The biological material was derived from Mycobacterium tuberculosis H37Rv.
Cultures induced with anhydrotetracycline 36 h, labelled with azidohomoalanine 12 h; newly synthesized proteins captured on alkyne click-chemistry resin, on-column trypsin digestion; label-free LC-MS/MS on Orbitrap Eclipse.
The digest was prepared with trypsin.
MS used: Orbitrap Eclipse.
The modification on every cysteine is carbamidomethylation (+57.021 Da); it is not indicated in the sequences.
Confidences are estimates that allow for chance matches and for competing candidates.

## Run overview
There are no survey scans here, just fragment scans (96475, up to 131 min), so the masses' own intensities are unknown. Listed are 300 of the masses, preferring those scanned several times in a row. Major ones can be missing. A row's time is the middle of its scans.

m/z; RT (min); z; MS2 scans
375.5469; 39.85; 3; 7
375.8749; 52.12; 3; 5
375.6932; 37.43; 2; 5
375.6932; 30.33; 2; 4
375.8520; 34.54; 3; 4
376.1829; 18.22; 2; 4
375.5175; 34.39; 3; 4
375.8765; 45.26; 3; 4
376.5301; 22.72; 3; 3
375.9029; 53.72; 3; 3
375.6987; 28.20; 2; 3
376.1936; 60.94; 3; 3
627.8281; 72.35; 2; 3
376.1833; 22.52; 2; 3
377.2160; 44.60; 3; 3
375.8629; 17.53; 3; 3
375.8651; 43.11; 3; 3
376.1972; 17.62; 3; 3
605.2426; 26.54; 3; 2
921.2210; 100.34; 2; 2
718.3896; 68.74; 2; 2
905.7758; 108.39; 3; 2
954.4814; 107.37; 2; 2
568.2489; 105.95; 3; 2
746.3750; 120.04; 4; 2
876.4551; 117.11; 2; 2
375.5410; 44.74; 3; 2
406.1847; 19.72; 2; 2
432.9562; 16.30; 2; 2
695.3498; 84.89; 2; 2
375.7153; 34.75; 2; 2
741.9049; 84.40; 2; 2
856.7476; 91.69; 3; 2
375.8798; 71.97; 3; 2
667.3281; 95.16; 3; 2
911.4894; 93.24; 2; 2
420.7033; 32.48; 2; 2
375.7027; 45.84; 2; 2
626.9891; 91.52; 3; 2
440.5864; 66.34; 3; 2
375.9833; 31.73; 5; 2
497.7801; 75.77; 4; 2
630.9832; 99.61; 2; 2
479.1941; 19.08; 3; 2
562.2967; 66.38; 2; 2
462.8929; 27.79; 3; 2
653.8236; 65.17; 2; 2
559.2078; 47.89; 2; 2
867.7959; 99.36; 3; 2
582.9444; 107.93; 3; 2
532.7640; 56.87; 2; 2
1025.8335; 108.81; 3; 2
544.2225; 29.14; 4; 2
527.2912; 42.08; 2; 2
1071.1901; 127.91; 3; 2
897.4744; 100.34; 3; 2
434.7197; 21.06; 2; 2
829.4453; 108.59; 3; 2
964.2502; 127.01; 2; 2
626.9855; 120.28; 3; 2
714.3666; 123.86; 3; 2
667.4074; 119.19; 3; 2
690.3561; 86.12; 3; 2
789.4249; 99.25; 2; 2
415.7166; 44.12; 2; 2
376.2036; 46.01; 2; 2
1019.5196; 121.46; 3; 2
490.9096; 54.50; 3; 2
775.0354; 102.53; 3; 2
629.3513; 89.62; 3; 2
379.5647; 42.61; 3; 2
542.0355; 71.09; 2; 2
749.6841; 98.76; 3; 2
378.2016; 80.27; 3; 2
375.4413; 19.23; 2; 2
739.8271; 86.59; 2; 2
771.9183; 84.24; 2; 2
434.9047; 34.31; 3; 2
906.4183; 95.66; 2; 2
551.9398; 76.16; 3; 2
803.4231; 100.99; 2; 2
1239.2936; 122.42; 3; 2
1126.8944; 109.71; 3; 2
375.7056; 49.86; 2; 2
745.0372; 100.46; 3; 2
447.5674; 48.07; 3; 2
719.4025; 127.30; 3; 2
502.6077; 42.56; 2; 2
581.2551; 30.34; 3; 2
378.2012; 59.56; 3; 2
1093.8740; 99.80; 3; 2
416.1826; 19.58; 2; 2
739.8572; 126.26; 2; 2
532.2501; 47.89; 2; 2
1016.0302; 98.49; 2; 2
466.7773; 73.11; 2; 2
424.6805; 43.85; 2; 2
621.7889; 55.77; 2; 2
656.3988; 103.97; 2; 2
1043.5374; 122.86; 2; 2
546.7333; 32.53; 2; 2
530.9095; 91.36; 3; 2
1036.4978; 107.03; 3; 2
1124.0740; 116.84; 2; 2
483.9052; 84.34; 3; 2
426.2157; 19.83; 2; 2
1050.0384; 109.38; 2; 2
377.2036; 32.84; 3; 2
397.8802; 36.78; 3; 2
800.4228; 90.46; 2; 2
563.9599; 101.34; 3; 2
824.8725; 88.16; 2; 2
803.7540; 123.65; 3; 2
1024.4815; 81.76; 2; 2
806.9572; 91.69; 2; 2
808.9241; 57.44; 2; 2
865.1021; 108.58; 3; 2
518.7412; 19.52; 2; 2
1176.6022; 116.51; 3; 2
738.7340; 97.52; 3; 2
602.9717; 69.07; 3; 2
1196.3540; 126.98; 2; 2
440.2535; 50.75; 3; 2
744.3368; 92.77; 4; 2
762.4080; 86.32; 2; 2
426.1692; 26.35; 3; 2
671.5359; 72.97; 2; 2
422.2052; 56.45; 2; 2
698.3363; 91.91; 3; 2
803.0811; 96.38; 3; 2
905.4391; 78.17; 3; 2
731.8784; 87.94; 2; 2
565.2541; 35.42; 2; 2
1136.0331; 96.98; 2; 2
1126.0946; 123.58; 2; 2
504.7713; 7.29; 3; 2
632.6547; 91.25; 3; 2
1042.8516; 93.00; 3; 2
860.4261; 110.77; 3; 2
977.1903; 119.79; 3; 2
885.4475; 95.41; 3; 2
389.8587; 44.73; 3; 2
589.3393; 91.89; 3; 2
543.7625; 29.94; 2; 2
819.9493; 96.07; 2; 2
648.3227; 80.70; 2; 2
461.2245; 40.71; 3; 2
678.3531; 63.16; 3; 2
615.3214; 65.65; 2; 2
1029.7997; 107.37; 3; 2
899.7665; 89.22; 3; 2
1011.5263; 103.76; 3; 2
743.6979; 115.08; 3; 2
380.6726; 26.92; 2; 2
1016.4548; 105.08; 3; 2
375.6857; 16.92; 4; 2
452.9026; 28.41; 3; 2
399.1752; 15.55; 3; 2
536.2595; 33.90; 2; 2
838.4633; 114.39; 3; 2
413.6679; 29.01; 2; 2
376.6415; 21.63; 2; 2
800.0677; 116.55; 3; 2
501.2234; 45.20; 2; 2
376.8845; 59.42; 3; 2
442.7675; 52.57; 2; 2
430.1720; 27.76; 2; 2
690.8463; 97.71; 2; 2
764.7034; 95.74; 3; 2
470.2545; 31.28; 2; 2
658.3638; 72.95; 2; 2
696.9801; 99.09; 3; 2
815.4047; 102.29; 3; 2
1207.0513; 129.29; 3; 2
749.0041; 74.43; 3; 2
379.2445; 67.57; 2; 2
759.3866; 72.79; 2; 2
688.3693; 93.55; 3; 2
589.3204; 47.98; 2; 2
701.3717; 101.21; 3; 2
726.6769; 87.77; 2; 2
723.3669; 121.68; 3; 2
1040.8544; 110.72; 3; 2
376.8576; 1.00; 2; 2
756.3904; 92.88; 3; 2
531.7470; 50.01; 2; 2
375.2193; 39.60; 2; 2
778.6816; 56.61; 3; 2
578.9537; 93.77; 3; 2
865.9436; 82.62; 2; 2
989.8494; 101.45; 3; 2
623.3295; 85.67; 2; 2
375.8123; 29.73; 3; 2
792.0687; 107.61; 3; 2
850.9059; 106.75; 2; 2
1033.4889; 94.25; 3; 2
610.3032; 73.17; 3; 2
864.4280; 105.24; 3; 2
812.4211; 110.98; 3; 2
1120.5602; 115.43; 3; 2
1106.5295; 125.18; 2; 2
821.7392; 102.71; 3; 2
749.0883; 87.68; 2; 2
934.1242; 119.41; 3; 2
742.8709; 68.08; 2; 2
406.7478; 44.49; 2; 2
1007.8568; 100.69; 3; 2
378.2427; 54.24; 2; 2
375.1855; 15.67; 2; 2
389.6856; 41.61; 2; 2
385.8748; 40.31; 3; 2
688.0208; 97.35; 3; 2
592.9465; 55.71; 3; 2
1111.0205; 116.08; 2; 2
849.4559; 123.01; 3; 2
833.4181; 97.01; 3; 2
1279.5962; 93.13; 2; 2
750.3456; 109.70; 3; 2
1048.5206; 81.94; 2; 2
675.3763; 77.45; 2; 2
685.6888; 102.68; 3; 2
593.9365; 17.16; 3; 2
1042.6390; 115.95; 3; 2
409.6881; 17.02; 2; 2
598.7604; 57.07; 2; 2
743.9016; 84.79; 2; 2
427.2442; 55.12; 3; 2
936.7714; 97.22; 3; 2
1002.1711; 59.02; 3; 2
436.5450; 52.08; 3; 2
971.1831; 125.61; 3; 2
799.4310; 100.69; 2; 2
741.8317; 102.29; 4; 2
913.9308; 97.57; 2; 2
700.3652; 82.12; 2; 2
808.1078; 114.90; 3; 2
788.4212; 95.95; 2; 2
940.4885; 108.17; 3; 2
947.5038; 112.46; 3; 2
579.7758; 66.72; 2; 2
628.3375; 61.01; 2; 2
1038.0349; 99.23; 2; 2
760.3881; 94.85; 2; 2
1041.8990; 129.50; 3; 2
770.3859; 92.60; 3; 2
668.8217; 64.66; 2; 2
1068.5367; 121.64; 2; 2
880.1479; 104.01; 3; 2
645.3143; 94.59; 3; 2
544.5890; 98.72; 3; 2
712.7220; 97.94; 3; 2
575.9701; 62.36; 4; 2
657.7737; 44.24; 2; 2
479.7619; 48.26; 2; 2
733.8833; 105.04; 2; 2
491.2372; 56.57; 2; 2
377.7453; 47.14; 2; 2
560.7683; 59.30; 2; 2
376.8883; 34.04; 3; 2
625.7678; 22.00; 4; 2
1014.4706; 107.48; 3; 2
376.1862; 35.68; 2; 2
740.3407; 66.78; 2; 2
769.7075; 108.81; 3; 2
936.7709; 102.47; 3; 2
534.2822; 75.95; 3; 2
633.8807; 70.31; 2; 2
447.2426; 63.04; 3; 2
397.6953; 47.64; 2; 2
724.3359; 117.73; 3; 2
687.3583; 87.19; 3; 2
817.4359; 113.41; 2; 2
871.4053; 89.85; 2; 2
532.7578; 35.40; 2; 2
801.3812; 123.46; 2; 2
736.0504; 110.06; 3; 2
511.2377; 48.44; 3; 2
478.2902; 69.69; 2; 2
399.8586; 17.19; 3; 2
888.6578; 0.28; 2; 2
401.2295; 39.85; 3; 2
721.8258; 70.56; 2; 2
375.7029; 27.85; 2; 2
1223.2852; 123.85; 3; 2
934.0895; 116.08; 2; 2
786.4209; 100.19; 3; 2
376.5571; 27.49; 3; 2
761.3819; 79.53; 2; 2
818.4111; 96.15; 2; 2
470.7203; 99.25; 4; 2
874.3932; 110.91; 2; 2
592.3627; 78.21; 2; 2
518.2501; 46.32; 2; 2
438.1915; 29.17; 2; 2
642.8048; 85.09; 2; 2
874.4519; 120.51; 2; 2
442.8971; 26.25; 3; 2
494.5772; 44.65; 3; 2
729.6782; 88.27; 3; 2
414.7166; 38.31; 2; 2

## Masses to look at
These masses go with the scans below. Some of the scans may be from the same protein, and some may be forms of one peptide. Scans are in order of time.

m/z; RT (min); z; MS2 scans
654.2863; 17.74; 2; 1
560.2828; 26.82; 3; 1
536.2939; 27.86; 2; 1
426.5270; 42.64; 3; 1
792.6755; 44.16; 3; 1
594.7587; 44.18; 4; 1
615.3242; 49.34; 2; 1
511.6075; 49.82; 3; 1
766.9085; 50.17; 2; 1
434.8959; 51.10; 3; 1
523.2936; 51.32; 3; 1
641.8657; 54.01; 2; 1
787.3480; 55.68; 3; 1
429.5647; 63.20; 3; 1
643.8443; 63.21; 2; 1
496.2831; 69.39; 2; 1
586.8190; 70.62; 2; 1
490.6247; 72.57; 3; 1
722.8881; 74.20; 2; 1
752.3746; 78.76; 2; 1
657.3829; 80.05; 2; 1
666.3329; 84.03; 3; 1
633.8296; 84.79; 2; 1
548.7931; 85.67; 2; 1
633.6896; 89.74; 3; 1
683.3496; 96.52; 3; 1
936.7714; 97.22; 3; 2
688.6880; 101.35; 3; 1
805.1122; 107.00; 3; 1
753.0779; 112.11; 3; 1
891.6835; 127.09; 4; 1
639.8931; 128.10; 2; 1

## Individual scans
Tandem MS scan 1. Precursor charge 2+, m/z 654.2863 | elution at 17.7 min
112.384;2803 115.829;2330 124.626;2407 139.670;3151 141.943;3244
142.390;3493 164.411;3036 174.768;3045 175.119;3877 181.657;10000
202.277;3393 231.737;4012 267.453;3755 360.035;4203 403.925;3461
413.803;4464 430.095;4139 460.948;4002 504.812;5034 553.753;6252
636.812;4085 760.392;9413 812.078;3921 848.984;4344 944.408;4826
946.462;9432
Peptide call: SNCGEGGEDVKR, high, 90%
Protein: Glutamate synthase [NADPH] large chain (gltB, P96218)
What each peak is:
| m/z | ion |
|---|---|
| 175.119 | y(1) |
| 553.753 | y(10)²⁺ |
| 760.392 | y(7) |
| 946.462 | y(9) |

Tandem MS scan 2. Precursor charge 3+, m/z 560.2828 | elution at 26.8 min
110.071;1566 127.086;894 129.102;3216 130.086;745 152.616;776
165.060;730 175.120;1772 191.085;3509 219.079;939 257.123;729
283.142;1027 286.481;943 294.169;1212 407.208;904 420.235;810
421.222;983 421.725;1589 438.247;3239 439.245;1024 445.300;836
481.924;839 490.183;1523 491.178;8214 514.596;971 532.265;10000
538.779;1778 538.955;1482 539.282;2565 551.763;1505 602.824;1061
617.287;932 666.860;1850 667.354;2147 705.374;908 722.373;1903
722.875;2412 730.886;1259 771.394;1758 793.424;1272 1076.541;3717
Peptide call: M(ox)AQGAKPGEGGQLPGHK, high, 90%
Protein: Glutamate synthase [NADPH] large chain (gltB, P96218)
What each peak is:
| m/z | ion |
|---|---|
| 110.071 | immonium H |
| 129.102 | y(1)-H2O |
| 130.086 | y(1)-NH3 |
| 191.085 | a(2) |
| 219.079 | b(2) |
| 257.123 | int AQG |
| 283.142 | b(3)-CH4SO |
| 420.235 | y(4)-H2O |
| 421.222 | y(4)-NH3 |
| 438.247 | y(4) |
| 538.779 | y(11)²⁺ |
| 602.824 | y(12)²⁺ |
| 666.860 | y(14)²⁺ |
| 722.373 | y(15)-NH3²⁺ |
| 722.875 | y(15)-NH3²⁺ 13C |
| 730.886 | y(15)²⁺ |
| 793.424 | y(8) |
| 1076.541 | y(11) |

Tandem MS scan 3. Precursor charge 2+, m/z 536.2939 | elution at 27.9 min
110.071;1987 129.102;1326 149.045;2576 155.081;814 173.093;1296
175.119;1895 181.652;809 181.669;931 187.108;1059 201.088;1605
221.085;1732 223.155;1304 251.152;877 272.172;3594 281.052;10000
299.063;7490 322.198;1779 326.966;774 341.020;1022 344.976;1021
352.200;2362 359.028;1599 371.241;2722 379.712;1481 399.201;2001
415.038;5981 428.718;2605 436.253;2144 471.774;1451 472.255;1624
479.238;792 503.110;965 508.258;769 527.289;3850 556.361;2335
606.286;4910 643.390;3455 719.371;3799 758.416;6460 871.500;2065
Peptide call: EALDSGKPVR, very high, 99%
Protein: Glutamate synthase [NADPH] large chain (gltB, P96218)
What each peak is:
| m/z | ion |
|---|---|
| 173.093 | a(2) |
| 175.119 | y(1) |
| 201.088 | b(2) |
| 322.198 | y(6)²⁺ |
| 371.241 | y(3) |
| 379.712 | y(7)²⁺ |
| 436.253 | y(8)²⁺ |
| 471.774 | y(9)²⁺ |
| 527.289 | precursor-H2O²⁺ |
| 556.361 | y(5) |
| 643.390 | y(6) |
| 758.416 | y(7) |
| 871.500 | y(8) |

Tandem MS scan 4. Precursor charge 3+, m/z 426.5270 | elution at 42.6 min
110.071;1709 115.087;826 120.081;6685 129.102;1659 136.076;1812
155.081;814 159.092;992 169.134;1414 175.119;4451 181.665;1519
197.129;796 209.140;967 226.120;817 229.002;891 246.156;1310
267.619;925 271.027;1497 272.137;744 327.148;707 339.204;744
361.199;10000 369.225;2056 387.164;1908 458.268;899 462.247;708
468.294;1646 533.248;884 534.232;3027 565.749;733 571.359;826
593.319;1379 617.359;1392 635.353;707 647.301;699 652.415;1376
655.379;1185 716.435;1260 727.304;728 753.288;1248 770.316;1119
Peptide call: FDRDPNGDWR, very high, 99%
Protein: Glutamate synthase [NADPH] large chain (gltB, P96218)
What each peak is:
| m/z | ion |
|---|---|
| 120.081 | immonium F |
| 159.092 | immonium W |
| 175.119 | y(1) |
| 267.619 | b(4)²⁺ |
| 272.137 | int DR |
| 361.199 | y(2) |
| 387.164 | int DRD |
| 533.248 | y(4) |
| 534.232 | b(4) |
| 565.749 | y(9)²⁺ |

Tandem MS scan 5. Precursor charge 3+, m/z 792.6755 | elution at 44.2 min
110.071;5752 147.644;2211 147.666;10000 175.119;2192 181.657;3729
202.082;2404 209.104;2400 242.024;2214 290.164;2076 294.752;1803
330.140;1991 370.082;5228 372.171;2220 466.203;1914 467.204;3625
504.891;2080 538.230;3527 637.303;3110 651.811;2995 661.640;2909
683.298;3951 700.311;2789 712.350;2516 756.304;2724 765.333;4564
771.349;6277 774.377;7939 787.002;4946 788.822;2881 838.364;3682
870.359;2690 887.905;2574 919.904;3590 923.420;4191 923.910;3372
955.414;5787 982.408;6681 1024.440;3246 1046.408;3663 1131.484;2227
Peptide call: NSGAHAVVEGVGDHGCEYM(ox)TGGR, high, 90%
Protein: Glutamate synthase [NADPH] large chain (gltB, P96218)
What each peak is:
| m/z | ion |
|---|---|
| 110.071 | immonium H |
| 175.119 | y(1) |
| 202.082 | b(2) |
| 330.140 | b(4) |
| 467.204 | b(5) |
| 538.230 | b(6) |
| 637.303 | b(7) |
| 700.311 | y(6) |
| 756.304 | y(14)²⁺ |
| 765.333 | b(16)-H2O²⁺ |
| 787.002 | precursor-NH3³⁺ |
| 838.364 | y(16)-CH4SO²⁺ |
| 870.359 | y(16)²⁺ |
| 919.904 | y(17)²⁺ |
| 955.414 | y(18)²⁺ |
| 982.408 | y(9)-CH4SO |
| 1046.408 | y(9) |
| 1131.484 | y(22)²⁺ |

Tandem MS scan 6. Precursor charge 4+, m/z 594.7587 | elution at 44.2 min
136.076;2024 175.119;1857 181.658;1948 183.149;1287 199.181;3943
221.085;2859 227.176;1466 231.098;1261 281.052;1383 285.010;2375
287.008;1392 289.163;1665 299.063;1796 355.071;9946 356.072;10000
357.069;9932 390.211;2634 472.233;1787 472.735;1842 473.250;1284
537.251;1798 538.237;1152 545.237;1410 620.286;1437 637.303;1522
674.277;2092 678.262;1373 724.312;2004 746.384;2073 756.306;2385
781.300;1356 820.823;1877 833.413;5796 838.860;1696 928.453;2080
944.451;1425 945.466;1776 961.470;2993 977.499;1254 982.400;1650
The same neutral mass as scan 5, at another charge and at about the same time. Recurring here: scan 5's b(6), b(7), y(1) and y(14)²⁺.
Peptide call: NSGAHAVVEGVGDHGCEYM(ox)TGGR, high, 90%
Protein: Glutamate synthase [NADPH] large chain (gltB, P96218)
What each peak is:
| m/z | ion |
|---|---|
| 136.076 | immonium Y |
| 175.119 | y(1) |
| 289.163 | y(3) |
| 390.211 | y(4) |
| 473.250 | y(5)-CH4SO |
| 537.251 | y(5) |
| 538.237 | b(6) |
| 620.286 | b(7)-NH3 |
| 637.303 | b(7) |
| 678.262 | y(12)²⁺ |
| 756.306 | y(14)²⁺ |
| 820.823 | y(15)²⁺ |
| 838.860 | b(17)²⁺ |

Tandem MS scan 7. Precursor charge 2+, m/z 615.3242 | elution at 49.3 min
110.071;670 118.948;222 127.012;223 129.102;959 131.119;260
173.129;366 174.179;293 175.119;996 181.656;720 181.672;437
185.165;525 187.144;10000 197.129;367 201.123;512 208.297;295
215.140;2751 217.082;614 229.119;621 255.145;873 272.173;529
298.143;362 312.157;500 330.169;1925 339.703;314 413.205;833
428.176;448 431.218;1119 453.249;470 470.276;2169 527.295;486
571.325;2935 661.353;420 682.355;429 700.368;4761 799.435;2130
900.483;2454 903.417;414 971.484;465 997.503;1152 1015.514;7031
Peptide call: TLDTVETPTPR, very high, 99%
Protein: Transcriptional regulator Rv0485 (Rv0485, P9WKV1)
What each peak is:
| m/z | ion |
|---|---|
| 173.129 | int TV-CO |
| 175.119 | y(1) |
| 187.144 | a(2) |
| 197.129 | b(2)-H2O |
| 201.123 | int TV |
| 215.140 | b(2) |
| 217.082 | int DT |
| 229.119 | int LD |
| 255.145 | y(2)-NH3 |
| 272.173 | y(2) |
| 312.157 | b(3)-H2O |
| 330.169 | b(3) |
| 413.205 | b(4)-H2O |
| 431.218 | b(4) |
| 453.249 | y(4)-NH3 |
| 470.276 | y(4) |
| 571.325 | y(5) |
| 682.355 | y(6)-H2O |
| 700.368 | y(6) |
| 799.435 | y(7) |
| 900.483 | y(8) |
| 997.503 | y(9)-H2O |
| 1015.514 | y(9) |

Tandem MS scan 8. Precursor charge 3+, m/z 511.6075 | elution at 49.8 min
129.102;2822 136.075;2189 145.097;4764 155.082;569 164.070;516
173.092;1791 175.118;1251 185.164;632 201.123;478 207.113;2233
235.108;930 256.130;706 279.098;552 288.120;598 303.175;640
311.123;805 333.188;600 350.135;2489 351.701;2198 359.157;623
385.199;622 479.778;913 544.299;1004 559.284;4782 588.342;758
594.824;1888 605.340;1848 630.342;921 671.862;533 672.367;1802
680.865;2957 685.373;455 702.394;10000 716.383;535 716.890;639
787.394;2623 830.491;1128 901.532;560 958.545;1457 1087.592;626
Peptide call: TATATEGAKPPFVSR, very high, 99%
Protein: 3-oxoacyl-[acyl-carrier-protein] reductase MabA (mabA, P9WGT3)
What each peak is:
| m/z | ion |
|---|---|
| 145.097 | a(2) |
| 155.082 | b(2)-H2O |
| 173.092 | b(2) |
| 175.118 | y(1) |
| 256.130 | b(3)-H2O |
| 288.120 | int TEG |
| 303.175 | y(5)²⁺ |
| 351.701 | y(6)²⁺ |
| 359.157 | int ATEG |
| 479.778 | y(9)²⁺ |
| 544.299 | y(10)²⁺ |
| 594.824 | y(11)²⁺ |
| 605.340 | y(5) |
| 630.342 | y(12)²⁺ |
| 671.862 | y(13)-H2O²⁺ |
| 680.865 | y(13)²⁺ |
| 685.373 | y(6)-NH3 |
| 702.394 | y(6) |
| 716.383 | y(14)²⁺ |
| 716.890 | y(14)²⁺ 13C |
| 830.491 | y(7) |
| 901.532 | y(8) |
| 958.545 | y(9) |
| 1087.592 | y(10) |

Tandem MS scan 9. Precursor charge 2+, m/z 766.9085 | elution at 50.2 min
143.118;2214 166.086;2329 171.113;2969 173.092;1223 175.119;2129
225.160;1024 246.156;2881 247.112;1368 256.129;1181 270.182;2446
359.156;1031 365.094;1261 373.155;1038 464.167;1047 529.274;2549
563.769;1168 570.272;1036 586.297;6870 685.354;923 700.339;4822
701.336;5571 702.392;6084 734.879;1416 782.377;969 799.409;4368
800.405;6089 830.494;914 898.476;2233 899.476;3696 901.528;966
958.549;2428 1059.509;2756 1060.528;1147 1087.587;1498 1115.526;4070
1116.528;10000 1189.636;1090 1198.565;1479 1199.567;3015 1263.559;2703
Same neutral mass as scan 8, in a different charge state and at about the same time. The peaks in common include that scan's b(2), y(1), y(6), y(7), y(8), y(9) and y(10).
Peptide call: TATATEGAKPPFVSR, very high, 99%
Protein: 3-oxoacyl-[acyl-carrier-protein] reductase MabA (mabA, P9WGT3)
What each peak is:
| m/z | ion |
|---|---|
| 173.092 | b(2) |
| 175.119 | y(1) |
| 256.129 | b(3)-H2O |
| 702.392 | y(6) |
| 830.494 | y(7) |
| 901.528 | y(8) |
| 958.549 | y(9) |
| 1087.587 | y(10) |
Probable co-eluting peptide: VAVM(ox)GCVVNGPGEAR/2 at m/z 766.37, with b(2) 171.113, y(2) 246.156, b(3) 270.182, y(5) 529.274, y(6) 586.297, y(7) 700.339, y(8) 799.409, y(9) 898.476, y(11) 1115.526

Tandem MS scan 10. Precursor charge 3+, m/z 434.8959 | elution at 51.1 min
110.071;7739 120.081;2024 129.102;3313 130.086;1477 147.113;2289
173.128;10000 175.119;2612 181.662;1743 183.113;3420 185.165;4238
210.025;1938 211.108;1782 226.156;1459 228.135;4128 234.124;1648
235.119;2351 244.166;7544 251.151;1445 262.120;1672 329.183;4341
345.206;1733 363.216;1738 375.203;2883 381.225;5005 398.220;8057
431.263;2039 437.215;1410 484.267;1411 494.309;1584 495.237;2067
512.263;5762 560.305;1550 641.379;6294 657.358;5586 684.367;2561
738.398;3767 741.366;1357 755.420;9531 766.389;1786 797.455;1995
Peptide call: TVGTM(ox)LGHELTK, high, 90%
Protein: Glutamate synthase [NADPH] large chain (gltB, P96218)
What each peak is:
| m/z | ion |
|---|---|
| 110.071 | immonium H |
| 129.102 | y(1)-H2O |
| 130.086 | y(1)-NH3 |
| 147.113 | y(1) |
| 173.128 | a(2) |
| 183.113 | b(2)-H2O |
| 437.215 | int LGHE |
| 684.367 | y(6) |
| 797.455 | y(7) |
Probable co-eluting peptide: INFIHPK/2 at m/z 434.76, with b(2) 228.135, y(2) 244.166, b(3) 375.203, y(3) 381.225, y(4) 494.309, y(5) 641.379, y(6) 755.420

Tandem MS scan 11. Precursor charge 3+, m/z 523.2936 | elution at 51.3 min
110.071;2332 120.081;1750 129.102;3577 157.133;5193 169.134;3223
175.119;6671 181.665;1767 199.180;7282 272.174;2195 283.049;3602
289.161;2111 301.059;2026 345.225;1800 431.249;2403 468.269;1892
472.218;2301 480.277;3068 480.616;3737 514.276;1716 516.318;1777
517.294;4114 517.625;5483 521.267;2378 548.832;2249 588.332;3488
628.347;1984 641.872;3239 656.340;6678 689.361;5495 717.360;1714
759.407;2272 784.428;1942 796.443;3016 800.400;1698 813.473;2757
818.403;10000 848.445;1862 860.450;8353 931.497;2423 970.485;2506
Peptide call: ERADLAVSGAIGRPR, very high, 99%
Protein: Transcriptional regulator Rv0485 (Rv0485, P9WKV1)
What each peak is:
| m/z | ion |
|---|---|
| 175.119 | y(1) |
| 272.174 | y(2) |
| 468.269 | y(4)-NH3 |
| 472.218 | b(4) |
| 517.294 | precursor-H2O³⁺ |
| 517.625 | precursor-NH3³⁺ |
| 548.832 | y(11)²⁺ |
| 628.347 | a(6) |
| 641.872 | y(13)²⁺ |
| 656.340 | b(6) |
| 796.443 | y(8)-NH3 |
| 813.473 | y(8) |
| 970.485 | b(10) |

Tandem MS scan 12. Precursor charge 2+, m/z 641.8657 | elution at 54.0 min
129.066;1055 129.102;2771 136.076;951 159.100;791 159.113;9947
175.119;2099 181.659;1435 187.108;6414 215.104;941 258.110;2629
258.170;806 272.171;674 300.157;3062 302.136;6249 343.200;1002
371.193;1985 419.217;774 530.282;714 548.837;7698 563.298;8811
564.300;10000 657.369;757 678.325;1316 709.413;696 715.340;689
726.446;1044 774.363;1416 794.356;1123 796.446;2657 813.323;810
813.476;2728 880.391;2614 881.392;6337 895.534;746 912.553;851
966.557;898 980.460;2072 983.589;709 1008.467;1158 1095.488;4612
Compared with scan 11, this peptide measures about 285.14 Da lighter. Shared peaks include scan 11's y(1), y(2), y(8) and y(11)²⁺. Shifted by that mass: scan 11's b(6) to 371.193 (b(4) here).
Peptide call: ADLAVSGAIGRPR, very high, 99%
Protein: Transcriptional regulator Rv0485 (Rv0485, P9WKV1)
What each peak is:
| m/z | ion |
|---|---|
| 175.119 | y(1) |
| 272.171 | y(2) |
| 300.157 | b(3) |
| 343.200 | a(4) |
| 371.193 | b(4) |
| 548.837 | y(11)²⁺ |
| 709.413 | y(7)-NH3 |
| 726.446 | y(7) |
| 796.446 | y(8)-NH3 |
| 813.476 | y(8) |
| 895.534 | y(9)-NH3 |
| 912.553 | y(9) |
| 966.557 | y(10)-NH3 |
| 983.589 | y(10) |
Probable co-eluting peptide: SVDVSDDPSGFR/2 at m/z 640.79, with b(2) 187.108, b(3) 302.136, y(5) 563.298, y(6) 678.325, y(8) 880.391

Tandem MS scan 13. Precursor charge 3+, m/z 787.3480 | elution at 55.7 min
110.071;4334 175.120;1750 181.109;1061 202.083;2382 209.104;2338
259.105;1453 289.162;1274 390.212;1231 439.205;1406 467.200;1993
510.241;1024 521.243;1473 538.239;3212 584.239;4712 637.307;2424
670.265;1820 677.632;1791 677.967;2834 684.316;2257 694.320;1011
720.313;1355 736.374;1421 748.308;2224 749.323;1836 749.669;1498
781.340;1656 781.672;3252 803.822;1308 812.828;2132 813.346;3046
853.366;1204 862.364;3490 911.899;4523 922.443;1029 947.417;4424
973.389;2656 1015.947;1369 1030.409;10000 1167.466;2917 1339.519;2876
Against scan 5, this peptide measures about 15.98 Da lighter. Recurring here: that scan's b(2), b(5), b(6), b(7) and y(1). Moved by the same mass, divided by the ion's charge: scan 5's y(6) to 684.316, y(9) to 1030.409, y(14)²⁺ to 748.308, y(16)²⁺ to 862.364, y(17)²⁺ to 911.899.
Peptide call: NSGAHAVVEGVGDHGCEYMTGGR, high, 90%
Protein: Glutamate synthase [NADPH] large chain (gltB, P96218)
What each peak is:
| m/z | ion |
|---|---|
| 110.071 | immonium H |
| 175.120 | y(1) |
| 181.109 | int AH-CO |
| 202.083 | b(2) |
| 209.104 | int AH |
| 259.105 | b(3) |
| 289.162 | y(3) |
| 390.212 | y(4) |
| 439.205 | a(5) |
| 467.200 | b(5) |
| 510.241 | a(6) |
| 538.239 | b(6) |
| 584.239 | y(10)²⁺ |
| 637.307 | b(7) |
| 670.265 | y(12)²⁺ |
| 684.316 | y(6) |
| 694.320 | b(15)²⁺ |
| 736.374 | b(8) |
| 748.308 | y(14)²⁺ |
| 781.340 | precursor-H2O³⁺ |
| 781.672 | precursor-NH3³⁺ |
| 803.822 | y(15)-H2O²⁺ |
| 812.828 | y(15)²⁺ |
| 853.366 | y(16)-H2O²⁺ |
| 862.364 | y(16)²⁺ |
| 911.899 | y(17)²⁺ |
| 922.443 | b(10) |
| 947.417 | y(18)²⁺ |
| 973.389 | y(8) |
| 1015.947 | y(19)²⁺ |
| 1030.409 | y(9) |
| 1167.466 | y(10) |
| 1339.519 | y(12) |

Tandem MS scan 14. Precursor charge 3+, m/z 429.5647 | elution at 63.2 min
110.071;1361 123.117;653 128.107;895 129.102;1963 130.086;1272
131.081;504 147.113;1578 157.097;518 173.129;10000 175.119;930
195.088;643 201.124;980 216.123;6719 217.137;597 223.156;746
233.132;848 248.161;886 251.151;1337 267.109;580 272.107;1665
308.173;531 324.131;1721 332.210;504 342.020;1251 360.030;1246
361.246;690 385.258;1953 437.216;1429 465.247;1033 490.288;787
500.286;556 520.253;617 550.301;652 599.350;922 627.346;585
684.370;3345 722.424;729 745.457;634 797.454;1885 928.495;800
Compared with scan 10, the neutral mass is about 15.99 Da lighter. Shared peaks include scan 10's y(1), y(6) and y(7).
Peptide call: TVGTMLGHELTK, very high, 99%
Protein: Glutamate synthase [NADPH] large chain (gltB, P96218)
What each peak is:
| m/z | ion |
|---|---|
| 110.071 | immonium H |
| 129.102 | y(1)-H2O |
| 130.086 | y(1)-NH3 |
| 147.113 | y(1) |
| 157.097 | int VG |
| 173.129 | a(2) |
| 195.088 | int GH |
| 201.124 | b(2) |
| 248.161 | y(2) |
| 267.109 | int HE |
| 308.173 | int LGH |
| 324.131 | int GHE |
| 361.246 | y(3) |
| 437.216 | int LGHE |
| 490.288 | y(4) |
| 627.346 | y(5) |
| 684.370 | y(6) |
| 797.454 | y(7) |
| 928.495 | y(8) |

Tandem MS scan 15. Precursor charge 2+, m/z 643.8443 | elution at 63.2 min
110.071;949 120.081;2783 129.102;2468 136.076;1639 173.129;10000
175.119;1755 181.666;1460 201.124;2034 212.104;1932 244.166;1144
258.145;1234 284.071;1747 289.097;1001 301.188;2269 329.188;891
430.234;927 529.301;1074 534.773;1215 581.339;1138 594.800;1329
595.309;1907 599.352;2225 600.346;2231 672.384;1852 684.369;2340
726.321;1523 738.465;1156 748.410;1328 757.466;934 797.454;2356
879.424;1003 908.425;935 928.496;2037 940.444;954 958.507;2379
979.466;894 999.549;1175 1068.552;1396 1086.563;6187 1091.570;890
Same neutral mass as scan 14, in a different charge state and at about the same time. Shared peaks include scan 14's b(2), y(6), y(7) and y(8).
Peptide call: TVGTMLGHELTK, high, 90%
Protein: Glutamate synthase [NADPH] large chain (gltB, P96218)
What each peak is:
| m/z | ion |
|---|---|
| 110.071 | immonium H |
| 129.102 | y(1)-H2O |
| 173.129 | a(2) |
| 201.124 | b(2) |
| 258.145 | b(3) |
| 684.369 | y(6) |
| 797.454 | y(7) |
| 908.425 | b(9)-H2O |
| 928.496 | y(8) |
| 1068.552 | y(10)-H2O |
| 1086.563 | y(10) |

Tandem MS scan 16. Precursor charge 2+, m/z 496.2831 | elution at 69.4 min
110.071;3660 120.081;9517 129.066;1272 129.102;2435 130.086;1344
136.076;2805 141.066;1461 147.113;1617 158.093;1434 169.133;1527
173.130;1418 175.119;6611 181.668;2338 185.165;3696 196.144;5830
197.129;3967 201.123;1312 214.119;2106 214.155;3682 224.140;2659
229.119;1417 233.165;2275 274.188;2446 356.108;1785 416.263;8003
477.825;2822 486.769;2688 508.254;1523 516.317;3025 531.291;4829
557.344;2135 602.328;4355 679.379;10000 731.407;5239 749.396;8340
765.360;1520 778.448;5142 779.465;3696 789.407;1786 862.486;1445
Peptide call: GGVVYLEVR, very high, 99%
Protein: N-alpha-acetyltransferase RimI (rimI, I6YG32)
What each peak is:
| m/z | ion |
|---|---|
| 136.076 | immonium Y |
| 158.093 | y(1)-NH3 |
| 175.119 | y(1) |
| 214.119 | b(3) |
| 274.188 | y(2) |
| 516.317 | y(4) |
| 679.379 | y(5) |
| 778.448 | y(6) |
Probable co-eluting peptide: QLFADAGIR/2 at m/z 495.77, with y(4) 416.263, y(5) 531.291, y(6) 602.328, y(7) 749.396, y(8) 862.486

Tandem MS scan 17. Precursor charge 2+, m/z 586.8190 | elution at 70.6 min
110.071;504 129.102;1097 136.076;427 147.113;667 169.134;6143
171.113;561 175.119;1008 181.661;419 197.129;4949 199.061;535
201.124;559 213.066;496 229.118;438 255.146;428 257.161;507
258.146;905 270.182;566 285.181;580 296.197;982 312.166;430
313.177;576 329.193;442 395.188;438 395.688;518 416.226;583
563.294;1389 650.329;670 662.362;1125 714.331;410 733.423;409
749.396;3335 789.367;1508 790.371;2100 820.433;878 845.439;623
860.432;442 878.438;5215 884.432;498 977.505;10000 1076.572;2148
Peptide call: no confident match

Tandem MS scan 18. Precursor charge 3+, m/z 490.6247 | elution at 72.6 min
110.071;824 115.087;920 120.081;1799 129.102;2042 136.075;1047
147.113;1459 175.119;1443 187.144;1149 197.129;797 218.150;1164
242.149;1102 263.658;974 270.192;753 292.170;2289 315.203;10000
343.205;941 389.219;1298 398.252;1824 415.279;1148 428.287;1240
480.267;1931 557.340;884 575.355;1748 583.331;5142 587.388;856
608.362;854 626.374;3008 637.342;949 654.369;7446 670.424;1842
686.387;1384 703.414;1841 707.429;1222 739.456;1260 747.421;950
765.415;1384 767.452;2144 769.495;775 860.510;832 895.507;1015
Peptide call: RIQQGALQFIPAK, very high, 99%
Protein: 3-oxoacyl-[acyl-carrier-protein] reductase MabA (mabA, P9WGT3)
What each peak is:
| m/z | ion |
|---|---|
| 120.081 | immonium F |
| 129.102 | y(1)-H2O |
| 147.113 | y(1) |
| 218.150 | y(2) |
| 242.149 | int IQ |
| 263.658 | b(4)²⁺ |
| 270.192 | b(2) |
| 292.170 | b(5)²⁺ |
| 315.203 | y(3) |
| 389.219 | int LQF |
| 398.252 | b(3) |
| 428.287 | y(4) |
| 575.355 | y(5) |
| 583.331 | b(5) |
| 626.374 | a(6) |
| 637.342 | b(6)-NH3 |
| 654.369 | b(6) |
| 686.387 | y(6)-NH3 |
| 703.414 | y(6) |
| 739.456 | a(7) |
| 767.452 | b(7) |
| 895.507 | b(8) |

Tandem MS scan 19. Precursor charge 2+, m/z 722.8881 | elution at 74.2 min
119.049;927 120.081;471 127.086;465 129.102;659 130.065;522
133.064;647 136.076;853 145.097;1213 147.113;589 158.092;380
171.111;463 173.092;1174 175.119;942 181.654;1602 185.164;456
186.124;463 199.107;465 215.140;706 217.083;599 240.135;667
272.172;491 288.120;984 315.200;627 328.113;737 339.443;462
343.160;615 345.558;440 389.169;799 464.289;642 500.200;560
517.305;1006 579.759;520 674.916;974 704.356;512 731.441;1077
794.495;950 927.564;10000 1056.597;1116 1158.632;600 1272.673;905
Peptide call: TADTEPVTIGALTR, very high, 99%
Protein: N-alpha-acetyltransferase RimI (rimI, I6YG32)
What each peak is:
| m/z | ion |
|---|---|
| 145.097 | a(2) |
| 158.092 | y(1)-NH3 |
| 173.092 | b(2) |
| 175.119 | y(1) |
| 215.140 | int TI |
| 217.083 | int DT |
| 288.120 | b(3) |
| 389.169 | b(4) |
| 464.289 | y(9)²⁺ |
| 500.200 | b(5)-H2O |
| 517.305 | y(5) |
| 731.441 | y(7) |
| 927.564 | y(9) |
| 1056.597 | y(10) |
| 1272.673 | y(12) |

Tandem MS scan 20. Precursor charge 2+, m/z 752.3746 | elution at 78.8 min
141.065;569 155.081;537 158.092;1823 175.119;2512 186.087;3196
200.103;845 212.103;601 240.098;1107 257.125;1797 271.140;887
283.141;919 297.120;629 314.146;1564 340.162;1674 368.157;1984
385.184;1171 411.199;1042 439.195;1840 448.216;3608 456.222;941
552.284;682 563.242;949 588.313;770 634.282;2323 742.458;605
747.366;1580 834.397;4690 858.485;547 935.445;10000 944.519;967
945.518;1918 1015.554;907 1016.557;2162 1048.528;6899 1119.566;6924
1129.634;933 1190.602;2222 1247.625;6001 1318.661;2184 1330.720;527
Peptide call: NAAGAALTSLADSADR, very high, 99%
Protein: Transcriptional regulator Rv0485 (Rv0485, P9WKV1)
What each peak is:
| m/z | ion |
|---|---|
| 158.092 | a(2) |
| 175.119 | y(1) |
| 186.087 | b(2) |
| 200.103 | int AAG |
| 240.098 | b(3)-NH3 |
| 257.125 | b(3) |
| 271.140 | int AAGA |
| 297.120 | b(4)-NH3 |
| 314.146 | b(4) |
| 368.157 | b(5)-NH3 |
| 385.184 | b(5) |
| 439.195 | b(6)-NH3 |
| 448.216 | y(4) |
| 456.222 | b(6) |
| 552.284 | b(7)-NH3 |
| 563.242 | y(5) |
| 634.282 | y(6) |
| 747.366 | y(7) |
| 834.397 | y(8) |
| 935.445 | y(9) |
| 1048.528 | y(10) |
| 1119.566 | y(11) |
| 1190.602 | y(12) |
| 1247.625 | y(13) |
| 1318.661 | y(14) |

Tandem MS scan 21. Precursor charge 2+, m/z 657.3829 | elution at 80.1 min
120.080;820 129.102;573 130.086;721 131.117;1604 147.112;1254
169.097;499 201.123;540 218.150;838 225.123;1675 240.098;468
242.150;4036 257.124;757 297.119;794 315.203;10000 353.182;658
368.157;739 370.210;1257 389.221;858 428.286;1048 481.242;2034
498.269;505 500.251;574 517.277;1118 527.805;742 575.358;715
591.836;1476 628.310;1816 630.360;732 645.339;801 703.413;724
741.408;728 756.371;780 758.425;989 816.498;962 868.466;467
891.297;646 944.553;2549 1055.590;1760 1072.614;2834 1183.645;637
Compared with scan 18, the neutral mass is about 156.10 Da lighter. Shared peaks include that scan's y(1), y(2), y(3), y(4), y(5) and y(6). Shifted by that mass: that scan's b(3) to 242.150 (b(2) here), b(6) to 498.269 (b(5) here).
Peptide call: IQQGALQFIPAK, very high, 99%
Protein: 3-oxoacyl-[acyl-carrier-protein] reductase MabA (mabA, P9WGT3)
What each peak is:
| m/z | ion |
|---|---|
| 120.080 | immonium F |
| 129.102 | y(1)-H2O |
| 130.086 | y(1)-NH3 |
| 147.112 | y(1) |
| 169.097 | int PA |
| 201.123 | y(2)-NH3 |
| 218.150 | y(2) |
| 225.123 | b(2)-NH3 |
| 242.150 | b(2) |
| 257.124 | int QQ |
| 315.203 | y(3) |
| 353.182 | b(3)-NH3 |
| 370.210 | b(3) |
| 389.221 | int LQF |
| 428.286 | y(4) |
| 481.242 | b(5)-NH3 |
| 498.269 | b(5) |
| 575.358 | y(5) |
| 703.413 | y(6) |
| 816.498 | y(7) |
| 868.466 | b(8)-H2O |
| 944.553 | y(9) |
| 1055.590 | y(10)-NH3 |
| 1072.614 | y(10) |
| 1183.645 | y(11)-NH3 |

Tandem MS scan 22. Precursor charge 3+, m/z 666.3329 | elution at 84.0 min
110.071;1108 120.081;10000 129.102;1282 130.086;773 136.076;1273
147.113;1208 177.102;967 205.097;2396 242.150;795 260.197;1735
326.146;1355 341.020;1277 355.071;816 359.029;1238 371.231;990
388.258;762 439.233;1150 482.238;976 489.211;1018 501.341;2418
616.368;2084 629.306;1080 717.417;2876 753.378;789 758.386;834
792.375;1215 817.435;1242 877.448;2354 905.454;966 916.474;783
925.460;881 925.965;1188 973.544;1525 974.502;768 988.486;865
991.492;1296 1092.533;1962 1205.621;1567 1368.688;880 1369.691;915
Peptide call: FGVTSHYLTNCTDLQIK, very high, 99%
Protein: Glutamate synthase [NADPH] large chain (gltB, P96218)
What each peak is:
| m/z | ion |
|---|---|
| 110.071 | immonium H |
| 120.081 | immonium F |
| 129.102 | y(1)-H2O |
| 130.086 | y(1)-NH3 |
| 136.076 | immonium Y |
| 147.113 | y(1) |
| 177.102 | a(2) |
| 205.097 | b(2) |
| 242.150 | int LQ |
| 260.197 | y(2) |
| 326.146 | int TSH |
| 371.231 | y(3)-NH3 |
| 388.258 | y(3) |
| 489.211 | int TSHY |
| 501.341 | y(4) |
| 616.368 | y(5) |
| 629.306 | b(6) |
| 717.417 | y(6) |
| 753.378 | y(12)²⁺ |
| 792.375 | b(7) |
| 877.448 | y(7) |
| 905.454 | b(8) |
| 925.460 | y(16)²⁺ |
| 925.965 | y(16)²⁺ 13C |
| 988.486 | b(9)-H2O |
| 991.492 | y(8) |
| 1092.533 | y(9) |
| 1205.621 | y(10) |
| 1368.688 | y(11) |
| 1369.691 | y(11) 13C |

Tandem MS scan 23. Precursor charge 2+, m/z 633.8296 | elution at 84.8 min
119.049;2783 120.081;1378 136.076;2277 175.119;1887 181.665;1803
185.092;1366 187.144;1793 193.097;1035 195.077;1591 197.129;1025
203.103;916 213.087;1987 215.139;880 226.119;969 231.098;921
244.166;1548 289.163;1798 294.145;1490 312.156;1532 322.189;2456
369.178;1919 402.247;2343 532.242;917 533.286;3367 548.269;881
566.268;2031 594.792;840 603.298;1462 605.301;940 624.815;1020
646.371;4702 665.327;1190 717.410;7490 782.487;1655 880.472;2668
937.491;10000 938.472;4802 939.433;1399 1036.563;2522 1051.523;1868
Peptide call: ETVGYALMIGGR, very high, 99%
Protein: Transcriptional regulator Rv0485 (Rv0485, P9WKV1)
What each peak is:
| m/z | ion |
|---|---|
| 136.076 | immonium Y |
| 175.119 | y(1) |
| 203.103 | a(2) |
| 213.087 | b(2)-H2O |
| 231.098 | b(2) |
| 289.163 | y(3) |
| 312.156 | b(3)-H2O |
| 369.178 | b(4)-H2O |
| 402.247 | y(4) |
| 532.242 | b(5)-H2O |
| 533.286 | y(5) |
| 646.371 | y(6) |
| 717.410 | y(7) |
| 880.472 | y(8) |
| 937.491 | y(9) |
| 1036.563 | y(10) |

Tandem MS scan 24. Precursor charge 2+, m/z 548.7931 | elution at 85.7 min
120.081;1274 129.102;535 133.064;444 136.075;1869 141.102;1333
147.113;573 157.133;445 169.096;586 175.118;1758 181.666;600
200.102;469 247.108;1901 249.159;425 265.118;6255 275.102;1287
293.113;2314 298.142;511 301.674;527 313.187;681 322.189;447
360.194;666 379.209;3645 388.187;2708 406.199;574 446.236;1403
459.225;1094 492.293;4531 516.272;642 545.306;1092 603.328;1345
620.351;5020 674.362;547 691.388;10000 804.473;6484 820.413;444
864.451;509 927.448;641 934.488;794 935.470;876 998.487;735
Peptide call: EYLAQLGFR, very high, 99%
Protein: Glutamate synthase [NADPH] large chain (gltB, P96218)
What each peak is:
| m/z | ion |
|---|---|
| 120.081 | immonium F |
| 136.075 | immonium Y |
| 175.118 | y(1) |
| 200.102 | int AQ |
| 265.118 | a(2) |
| 275.102 | b(2)-H2O |
| 293.113 | b(2) |
| 313.187 | int LAQ |
| 322.189 | y(2) |
| 379.209 | y(3) |
| 388.187 | b(3)-H2O |
| 406.199 | b(3) |
| 459.225 | b(4)-H2O |
| 492.293 | y(4) |
| 603.328 | y(5)-NH3 |
| 620.351 | y(5) |
| 674.362 | y(6)-NH3 |
| 691.388 | y(6) |
| 804.473 | y(7) |

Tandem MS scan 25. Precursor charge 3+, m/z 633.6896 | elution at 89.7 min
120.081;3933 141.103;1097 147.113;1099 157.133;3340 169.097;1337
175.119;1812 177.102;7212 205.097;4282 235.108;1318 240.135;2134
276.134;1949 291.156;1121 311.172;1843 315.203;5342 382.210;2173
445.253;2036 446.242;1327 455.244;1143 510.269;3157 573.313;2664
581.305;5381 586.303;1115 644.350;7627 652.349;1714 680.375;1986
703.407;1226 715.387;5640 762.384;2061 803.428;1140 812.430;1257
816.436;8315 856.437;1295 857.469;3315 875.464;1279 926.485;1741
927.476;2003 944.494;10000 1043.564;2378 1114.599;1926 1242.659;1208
Peptide call: ALDERIQQGALQFIPAK isolated at M+1, very low, 35%
Protein: 3-oxoacyl-[acyl-carrier-protein] reductase MabA (mabA, P9WGT3), if the peptide is right
What each peak is:
| m/z | ion |
|---|---|
| 120.081 | immonium F |
| 147.113 | y(1) |
| 157.133 | a(2) |
| 315.203 | y(3) |
| 680.375 | b(6)-H2O |
| 703.407 | y(6) |
| 857.469 | y(15)²⁺ |

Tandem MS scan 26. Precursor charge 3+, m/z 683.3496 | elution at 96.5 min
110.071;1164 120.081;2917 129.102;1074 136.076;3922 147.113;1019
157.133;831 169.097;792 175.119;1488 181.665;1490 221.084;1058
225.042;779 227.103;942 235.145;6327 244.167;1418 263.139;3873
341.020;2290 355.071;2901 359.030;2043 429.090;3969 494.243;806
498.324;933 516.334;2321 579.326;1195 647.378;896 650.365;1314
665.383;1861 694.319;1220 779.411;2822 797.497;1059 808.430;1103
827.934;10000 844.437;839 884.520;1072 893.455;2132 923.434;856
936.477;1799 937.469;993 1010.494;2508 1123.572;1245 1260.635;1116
Peptide call: YVMPPSLHLSDSAAASVFR, very high, 99%
Protein: Transcriptional regulator Rv0485 (Rv0485, P9WKV1)
What each peak is:
| m/z | ion |
|---|---|
| 110.071 | immonium H |
| 120.081 | immonium F |
| 136.076 | immonium Y |
| 175.119 | y(1) |
| 235.145 | a(2) |
| 263.139 | b(2) |
| 579.326 | y(5) |
| 650.365 | y(6) |
| 779.411 | y(15)²⁺ |
| 808.430 | y(8) |
| 827.934 | y(16)²⁺ |
| 893.455 | y(17)²⁺ |
| 937.469 | b(18)²⁺ |
| 1010.494 | y(10) |
| 1123.572 | y(11) |
| 1260.635 | y(12) |

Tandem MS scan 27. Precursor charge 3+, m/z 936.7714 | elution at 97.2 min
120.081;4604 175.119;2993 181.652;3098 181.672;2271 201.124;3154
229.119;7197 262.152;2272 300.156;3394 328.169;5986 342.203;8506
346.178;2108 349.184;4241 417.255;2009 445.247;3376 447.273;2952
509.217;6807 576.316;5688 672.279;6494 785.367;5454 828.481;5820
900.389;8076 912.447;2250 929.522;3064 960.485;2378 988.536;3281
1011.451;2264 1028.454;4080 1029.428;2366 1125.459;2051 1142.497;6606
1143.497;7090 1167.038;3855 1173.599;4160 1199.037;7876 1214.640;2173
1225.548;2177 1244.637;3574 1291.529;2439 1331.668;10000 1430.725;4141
Peptide call: LDLAPVLHEPESAFM(ox)NQDLYCSSR, very high, 99%
Protein: Glutamate synthase [NADPH] large chain (gltB, P96218)
What each peak is:
| m/z | ion |
|---|---|
| 120.081 | immonium F |
| 175.119 | y(1) |
| 201.124 | a(2) |
| 229.119 | b(2) |
| 262.152 | y(2) |
| 300.156 | int DLA |
| 342.203 | b(3) |
| 349.184 | y(3) |
| 447.273 | int PVLH |
| 509.217 | y(4) |
| 576.316 | int PVLHE |
| 672.279 | y(5) |
| 785.367 | y(6) |
| 900.389 | y(7) |
| 988.536 | b(9) |
| 1028.454 | y(8) |
| 1125.459 | y(9)-NH3 |
| 1142.497 | y(9) |
| 1143.497 | y(9) 13C |
| 1214.640 | b(11) |
| 1225.548 | y(21)-NH3²⁺ |

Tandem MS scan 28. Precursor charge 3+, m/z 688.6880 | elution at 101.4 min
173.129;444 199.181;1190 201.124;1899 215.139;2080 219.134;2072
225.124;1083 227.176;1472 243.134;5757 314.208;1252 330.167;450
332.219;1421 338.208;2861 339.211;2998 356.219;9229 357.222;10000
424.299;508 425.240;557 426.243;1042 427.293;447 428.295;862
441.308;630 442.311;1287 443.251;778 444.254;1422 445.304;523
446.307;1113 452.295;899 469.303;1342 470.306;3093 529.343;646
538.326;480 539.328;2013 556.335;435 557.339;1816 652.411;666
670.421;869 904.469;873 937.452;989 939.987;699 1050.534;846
Peptide call: NAAGAALTSLADSADRYLQR, low, 60%
Protein: Transcriptional regulator Rv0485 (Rv0485, P9WKV1), if the peptide is right
What each peak is:
| m/z | ion |
|---|---|
| 904.469 | y(17)²⁺ |
| 939.987 | y(18)²⁺ |

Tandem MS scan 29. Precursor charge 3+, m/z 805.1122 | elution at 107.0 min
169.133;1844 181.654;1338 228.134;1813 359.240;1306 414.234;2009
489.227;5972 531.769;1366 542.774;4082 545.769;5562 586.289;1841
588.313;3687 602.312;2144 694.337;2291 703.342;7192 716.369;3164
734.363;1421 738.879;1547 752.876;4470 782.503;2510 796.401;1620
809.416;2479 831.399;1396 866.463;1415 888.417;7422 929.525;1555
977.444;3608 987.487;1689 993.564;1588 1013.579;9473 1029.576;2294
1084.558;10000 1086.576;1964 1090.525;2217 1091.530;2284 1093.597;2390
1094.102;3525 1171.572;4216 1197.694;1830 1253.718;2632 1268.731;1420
Peptide call: VQEAGAGIVSLSGLYADPLGALRR, low, 60%
Protein: Transcriptional regulator Rv0485 (Rv0485, P9WKV1), if the peptide is right
What each peak is:
| m/z | ion |
|---|---|
| 228.134 | b(2) |
| 782.503 | y(7) |
| 929.525 | y(18)²⁺ |
| 993.564 | y(20)²⁺ |
| 1093.597 | y(22)²⁺ |
| 1094.102 | y(22)²⁺ 13C |
Probable co-eluting peptide: RHPDLDENLISDVILGCVSPVGDQGGDIAR/4 at m/z 805.15, with y(3) 359.240, y(6) 588.313, y(7) 716.369, b(6) 734.363, y(8) 831.399, y(9) 888.417, b(8) 977.444, y(10) 987.487, b(9) 1090.525, y(12) 1171.572

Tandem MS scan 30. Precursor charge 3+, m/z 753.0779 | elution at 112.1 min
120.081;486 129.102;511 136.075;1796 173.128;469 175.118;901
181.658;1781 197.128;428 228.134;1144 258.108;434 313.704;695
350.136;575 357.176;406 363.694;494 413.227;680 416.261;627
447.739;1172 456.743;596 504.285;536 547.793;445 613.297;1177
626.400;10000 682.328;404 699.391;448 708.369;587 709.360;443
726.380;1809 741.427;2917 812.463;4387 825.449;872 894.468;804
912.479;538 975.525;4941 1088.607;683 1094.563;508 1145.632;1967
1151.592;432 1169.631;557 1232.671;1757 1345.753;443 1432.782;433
Peptide call: VQEAGAGIVSLSGLYADPLGALR, very high, 99%
Protein: Transcriptional regulator Rv0485 (Rv0485, P9WKV1)
What each peak is:
| m/z | ion |
|---|---|
| 136.075 | immonium Y |
| 175.118 | y(1) |
| 228.134 | b(2) |
| 258.108 | int QE |
| 313.704 | y(6)²⁺ |
| 350.136 | int YAD |
| 357.176 | b(3) |
| 416.261 | y(4) |
| 613.297 | b(7) |
| 626.400 | y(6) |
| 708.369 | b(8)-H2O |
| 709.360 | b(8)-NH3 |
| 726.380 | b(8) |
| 741.427 | y(7) |
| 812.463 | y(8) |
| 825.449 | b(9) |
| 894.468 | b(10)-H2O |
| 912.479 | b(10) |
| 975.525 | y(9) |
| 1088.607 | y(10) |
| 1145.632 | y(11) |
| 1151.592 | b(13)-H2O |
| 1169.631 | b(13) |
| 1232.671 | y(12) |
| 1345.753 | y(13) |
| 1432.782 | y(14) |

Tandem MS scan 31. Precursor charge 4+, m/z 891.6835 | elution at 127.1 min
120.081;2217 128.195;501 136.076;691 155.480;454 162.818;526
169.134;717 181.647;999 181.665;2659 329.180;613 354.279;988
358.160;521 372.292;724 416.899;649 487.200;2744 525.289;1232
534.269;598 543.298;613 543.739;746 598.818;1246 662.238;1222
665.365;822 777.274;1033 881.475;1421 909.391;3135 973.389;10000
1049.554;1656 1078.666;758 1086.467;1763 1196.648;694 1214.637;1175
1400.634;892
Peptide call: VGTPAEVAGVVSFLASEDASYISGAVIPVDGGMGM(ox)GH, very low, 35% or VGTPAEVAGVVSFLASEDASYISGAVIPVDGGM(ox)GMGH, very low, 25%
Protein: 3-oxoacyl-[acyl-carrier-protein] reductase MabA (mabA, P9WGT3), if the peptide is right
What each peak is for the leading candidate:
| m/z | ion |
|---|---|
| 120.081 | immonium F |
| 136.076 | immonium Y |
| 487.200 | y(10)²⁺ |
| 543.739 | y(11)²⁺ |
| 662.238 | y(7) |
| 777.274 | y(8) |
| 881.475 | b(10) |
| 909.391 | y(10)-CH4SO |
| 973.389 | y(10) |
| 1049.554 | b(12)-H2O |
| 1086.467 | y(11) |
| 1196.648 | b(13)-H2O |
| 1214.637 | b(13) |
| 1400.634 | y(15) |

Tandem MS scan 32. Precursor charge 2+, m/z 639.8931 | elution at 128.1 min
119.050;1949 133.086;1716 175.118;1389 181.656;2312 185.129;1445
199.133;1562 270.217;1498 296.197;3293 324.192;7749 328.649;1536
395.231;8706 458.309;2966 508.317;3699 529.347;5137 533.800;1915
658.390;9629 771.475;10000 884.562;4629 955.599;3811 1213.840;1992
Peptide call: (pyro)-QVIALLEAGLLR, very high, 99%
Protein: Transcriptional regulator Rv0485 (Rv0485, P9WKV1)
What each peak is:
| m/z | ion |
|---|---|
| 175.118 | y(1) |
| 185.129 | int IA |
| 296.197 | a(3) |
| 324.192 | b(3) |
| 395.231 | b(4) |
| 458.309 | y(4) |
| 508.317 | b(5) |
| 529.347 | y(5) |
| 658.390 | y(6) |
| 771.475 | y(7) |
| 884.562 | y(8) |
| 955.599 | y(9) |

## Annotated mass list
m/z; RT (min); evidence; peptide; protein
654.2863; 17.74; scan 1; SNCGEGGEDVKR; gltB
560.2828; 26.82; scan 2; M(ox)AQGAKPGEGGQLPGHK; gltB
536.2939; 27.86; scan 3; EALDSGKPVR; gltB
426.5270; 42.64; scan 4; FDRDPNGDWR; gltB
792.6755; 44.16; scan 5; NSGAHAVVEGVGDHGCEYM(ox)TGGR; gltB
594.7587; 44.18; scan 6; NSGAHAVVEGVGDHGCEYM(ox)TGGR; gltB
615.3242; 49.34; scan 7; TLDTVETPTPR; Rv0485
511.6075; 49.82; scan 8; TATATEGAKPPFVSR; mabA
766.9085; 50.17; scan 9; TATATEGAKPPFVSR; mabA
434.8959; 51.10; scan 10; TVGTM(ox)LGHELTK; gltB
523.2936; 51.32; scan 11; ERADLAVSGAIGRPR; Rv0485
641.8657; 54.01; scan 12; ADLAVSGAIGRPR; Rv0485
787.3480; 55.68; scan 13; NSGAHAVVEGVGDHGCEYMTGGR; gltB
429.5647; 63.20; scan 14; TVGTMLGHELTK; gltB
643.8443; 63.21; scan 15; TVGTMLGHELTK; gltB
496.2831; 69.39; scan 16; GGVVYLEVR; rimI
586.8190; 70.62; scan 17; unlabelled; -
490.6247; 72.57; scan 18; RIQQGALQFIPAK; mabA
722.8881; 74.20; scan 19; TADTEPVTIGALTR; rimI
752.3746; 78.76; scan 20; NAAGAALTSLADSADR; Rv0485
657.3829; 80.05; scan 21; IQQGALQFIPAK; mabA
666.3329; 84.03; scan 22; FGVTSHYLTNCTDLQIK; gltB
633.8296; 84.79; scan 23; ETVGYALMIGGR; Rv0485
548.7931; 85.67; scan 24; EYLAQLGFR; gltB
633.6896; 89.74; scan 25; ALDERIQQGALQFIPAK isolated at M+1 (only a guess); mabA, if the peptide is right
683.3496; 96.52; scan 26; YVMPPSLHLSDSAAASVFR; Rv0485
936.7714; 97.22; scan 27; LDLAPVLHEPESAFM(ox)NQDLYCSSR; gltB
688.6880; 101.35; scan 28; NAAGAALTSLADSADRYLQR (uncertain); Rv0485, if the peptide is right
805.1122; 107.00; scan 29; VQEAGAGIVSLSGLYADPLGALRR (uncertain); Rv0485, if the peptide is right
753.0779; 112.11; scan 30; VQEAGAGIVSLSGLYADPLGALR; Rv0485
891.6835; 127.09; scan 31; VGTPAEVAGVVSFLASEDASYISGAVIPVDGGMGM(ox)GH (only a guess); mabA, if the peptide is right
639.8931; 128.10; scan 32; (pyro)-QVIALLEAGLLR; Rv0485

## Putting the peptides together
- Scans 1, 2, 3, 4, 5, 6, 10, 13, 14, 15, 22, 24 and 27: 9 peptides of Glutamate synthase [NADPH] large chain (gltB, P96218). These scans cover residues 916-937, 949-982, 1182-1190, 1216-1239, 1258-1267, 1278-1289 and 1389-1411 of its 1527 residues.
- Scans 7, 11, 12, 20, 23, 26, 30 and 32: 8 peptides of Transcriptional regulator Rv0485 (Rv0485, P9WKV1). These scans cover residues 26-44, 71-97, 130-156, 243-254 and 398-420 of its 438 residues. Scans 28 and 29 may belong here too.
- Scans 8, 9, 18 and 21: 3 peptides of 3-oxoacyl-[acyl-carrier-protein] reductase MabA (mabA, P9WGT3). These scans cover residues 2-16 and 197-209 of its 247 residues. Scans 25 and 31 may belong here too.
- Scans 16 and 19: 2 peptides of N-alpha-acetyltransferase RimI (rimI, I6YG32). These scans cover residues 2-15 and 107-115 of its 158 residues.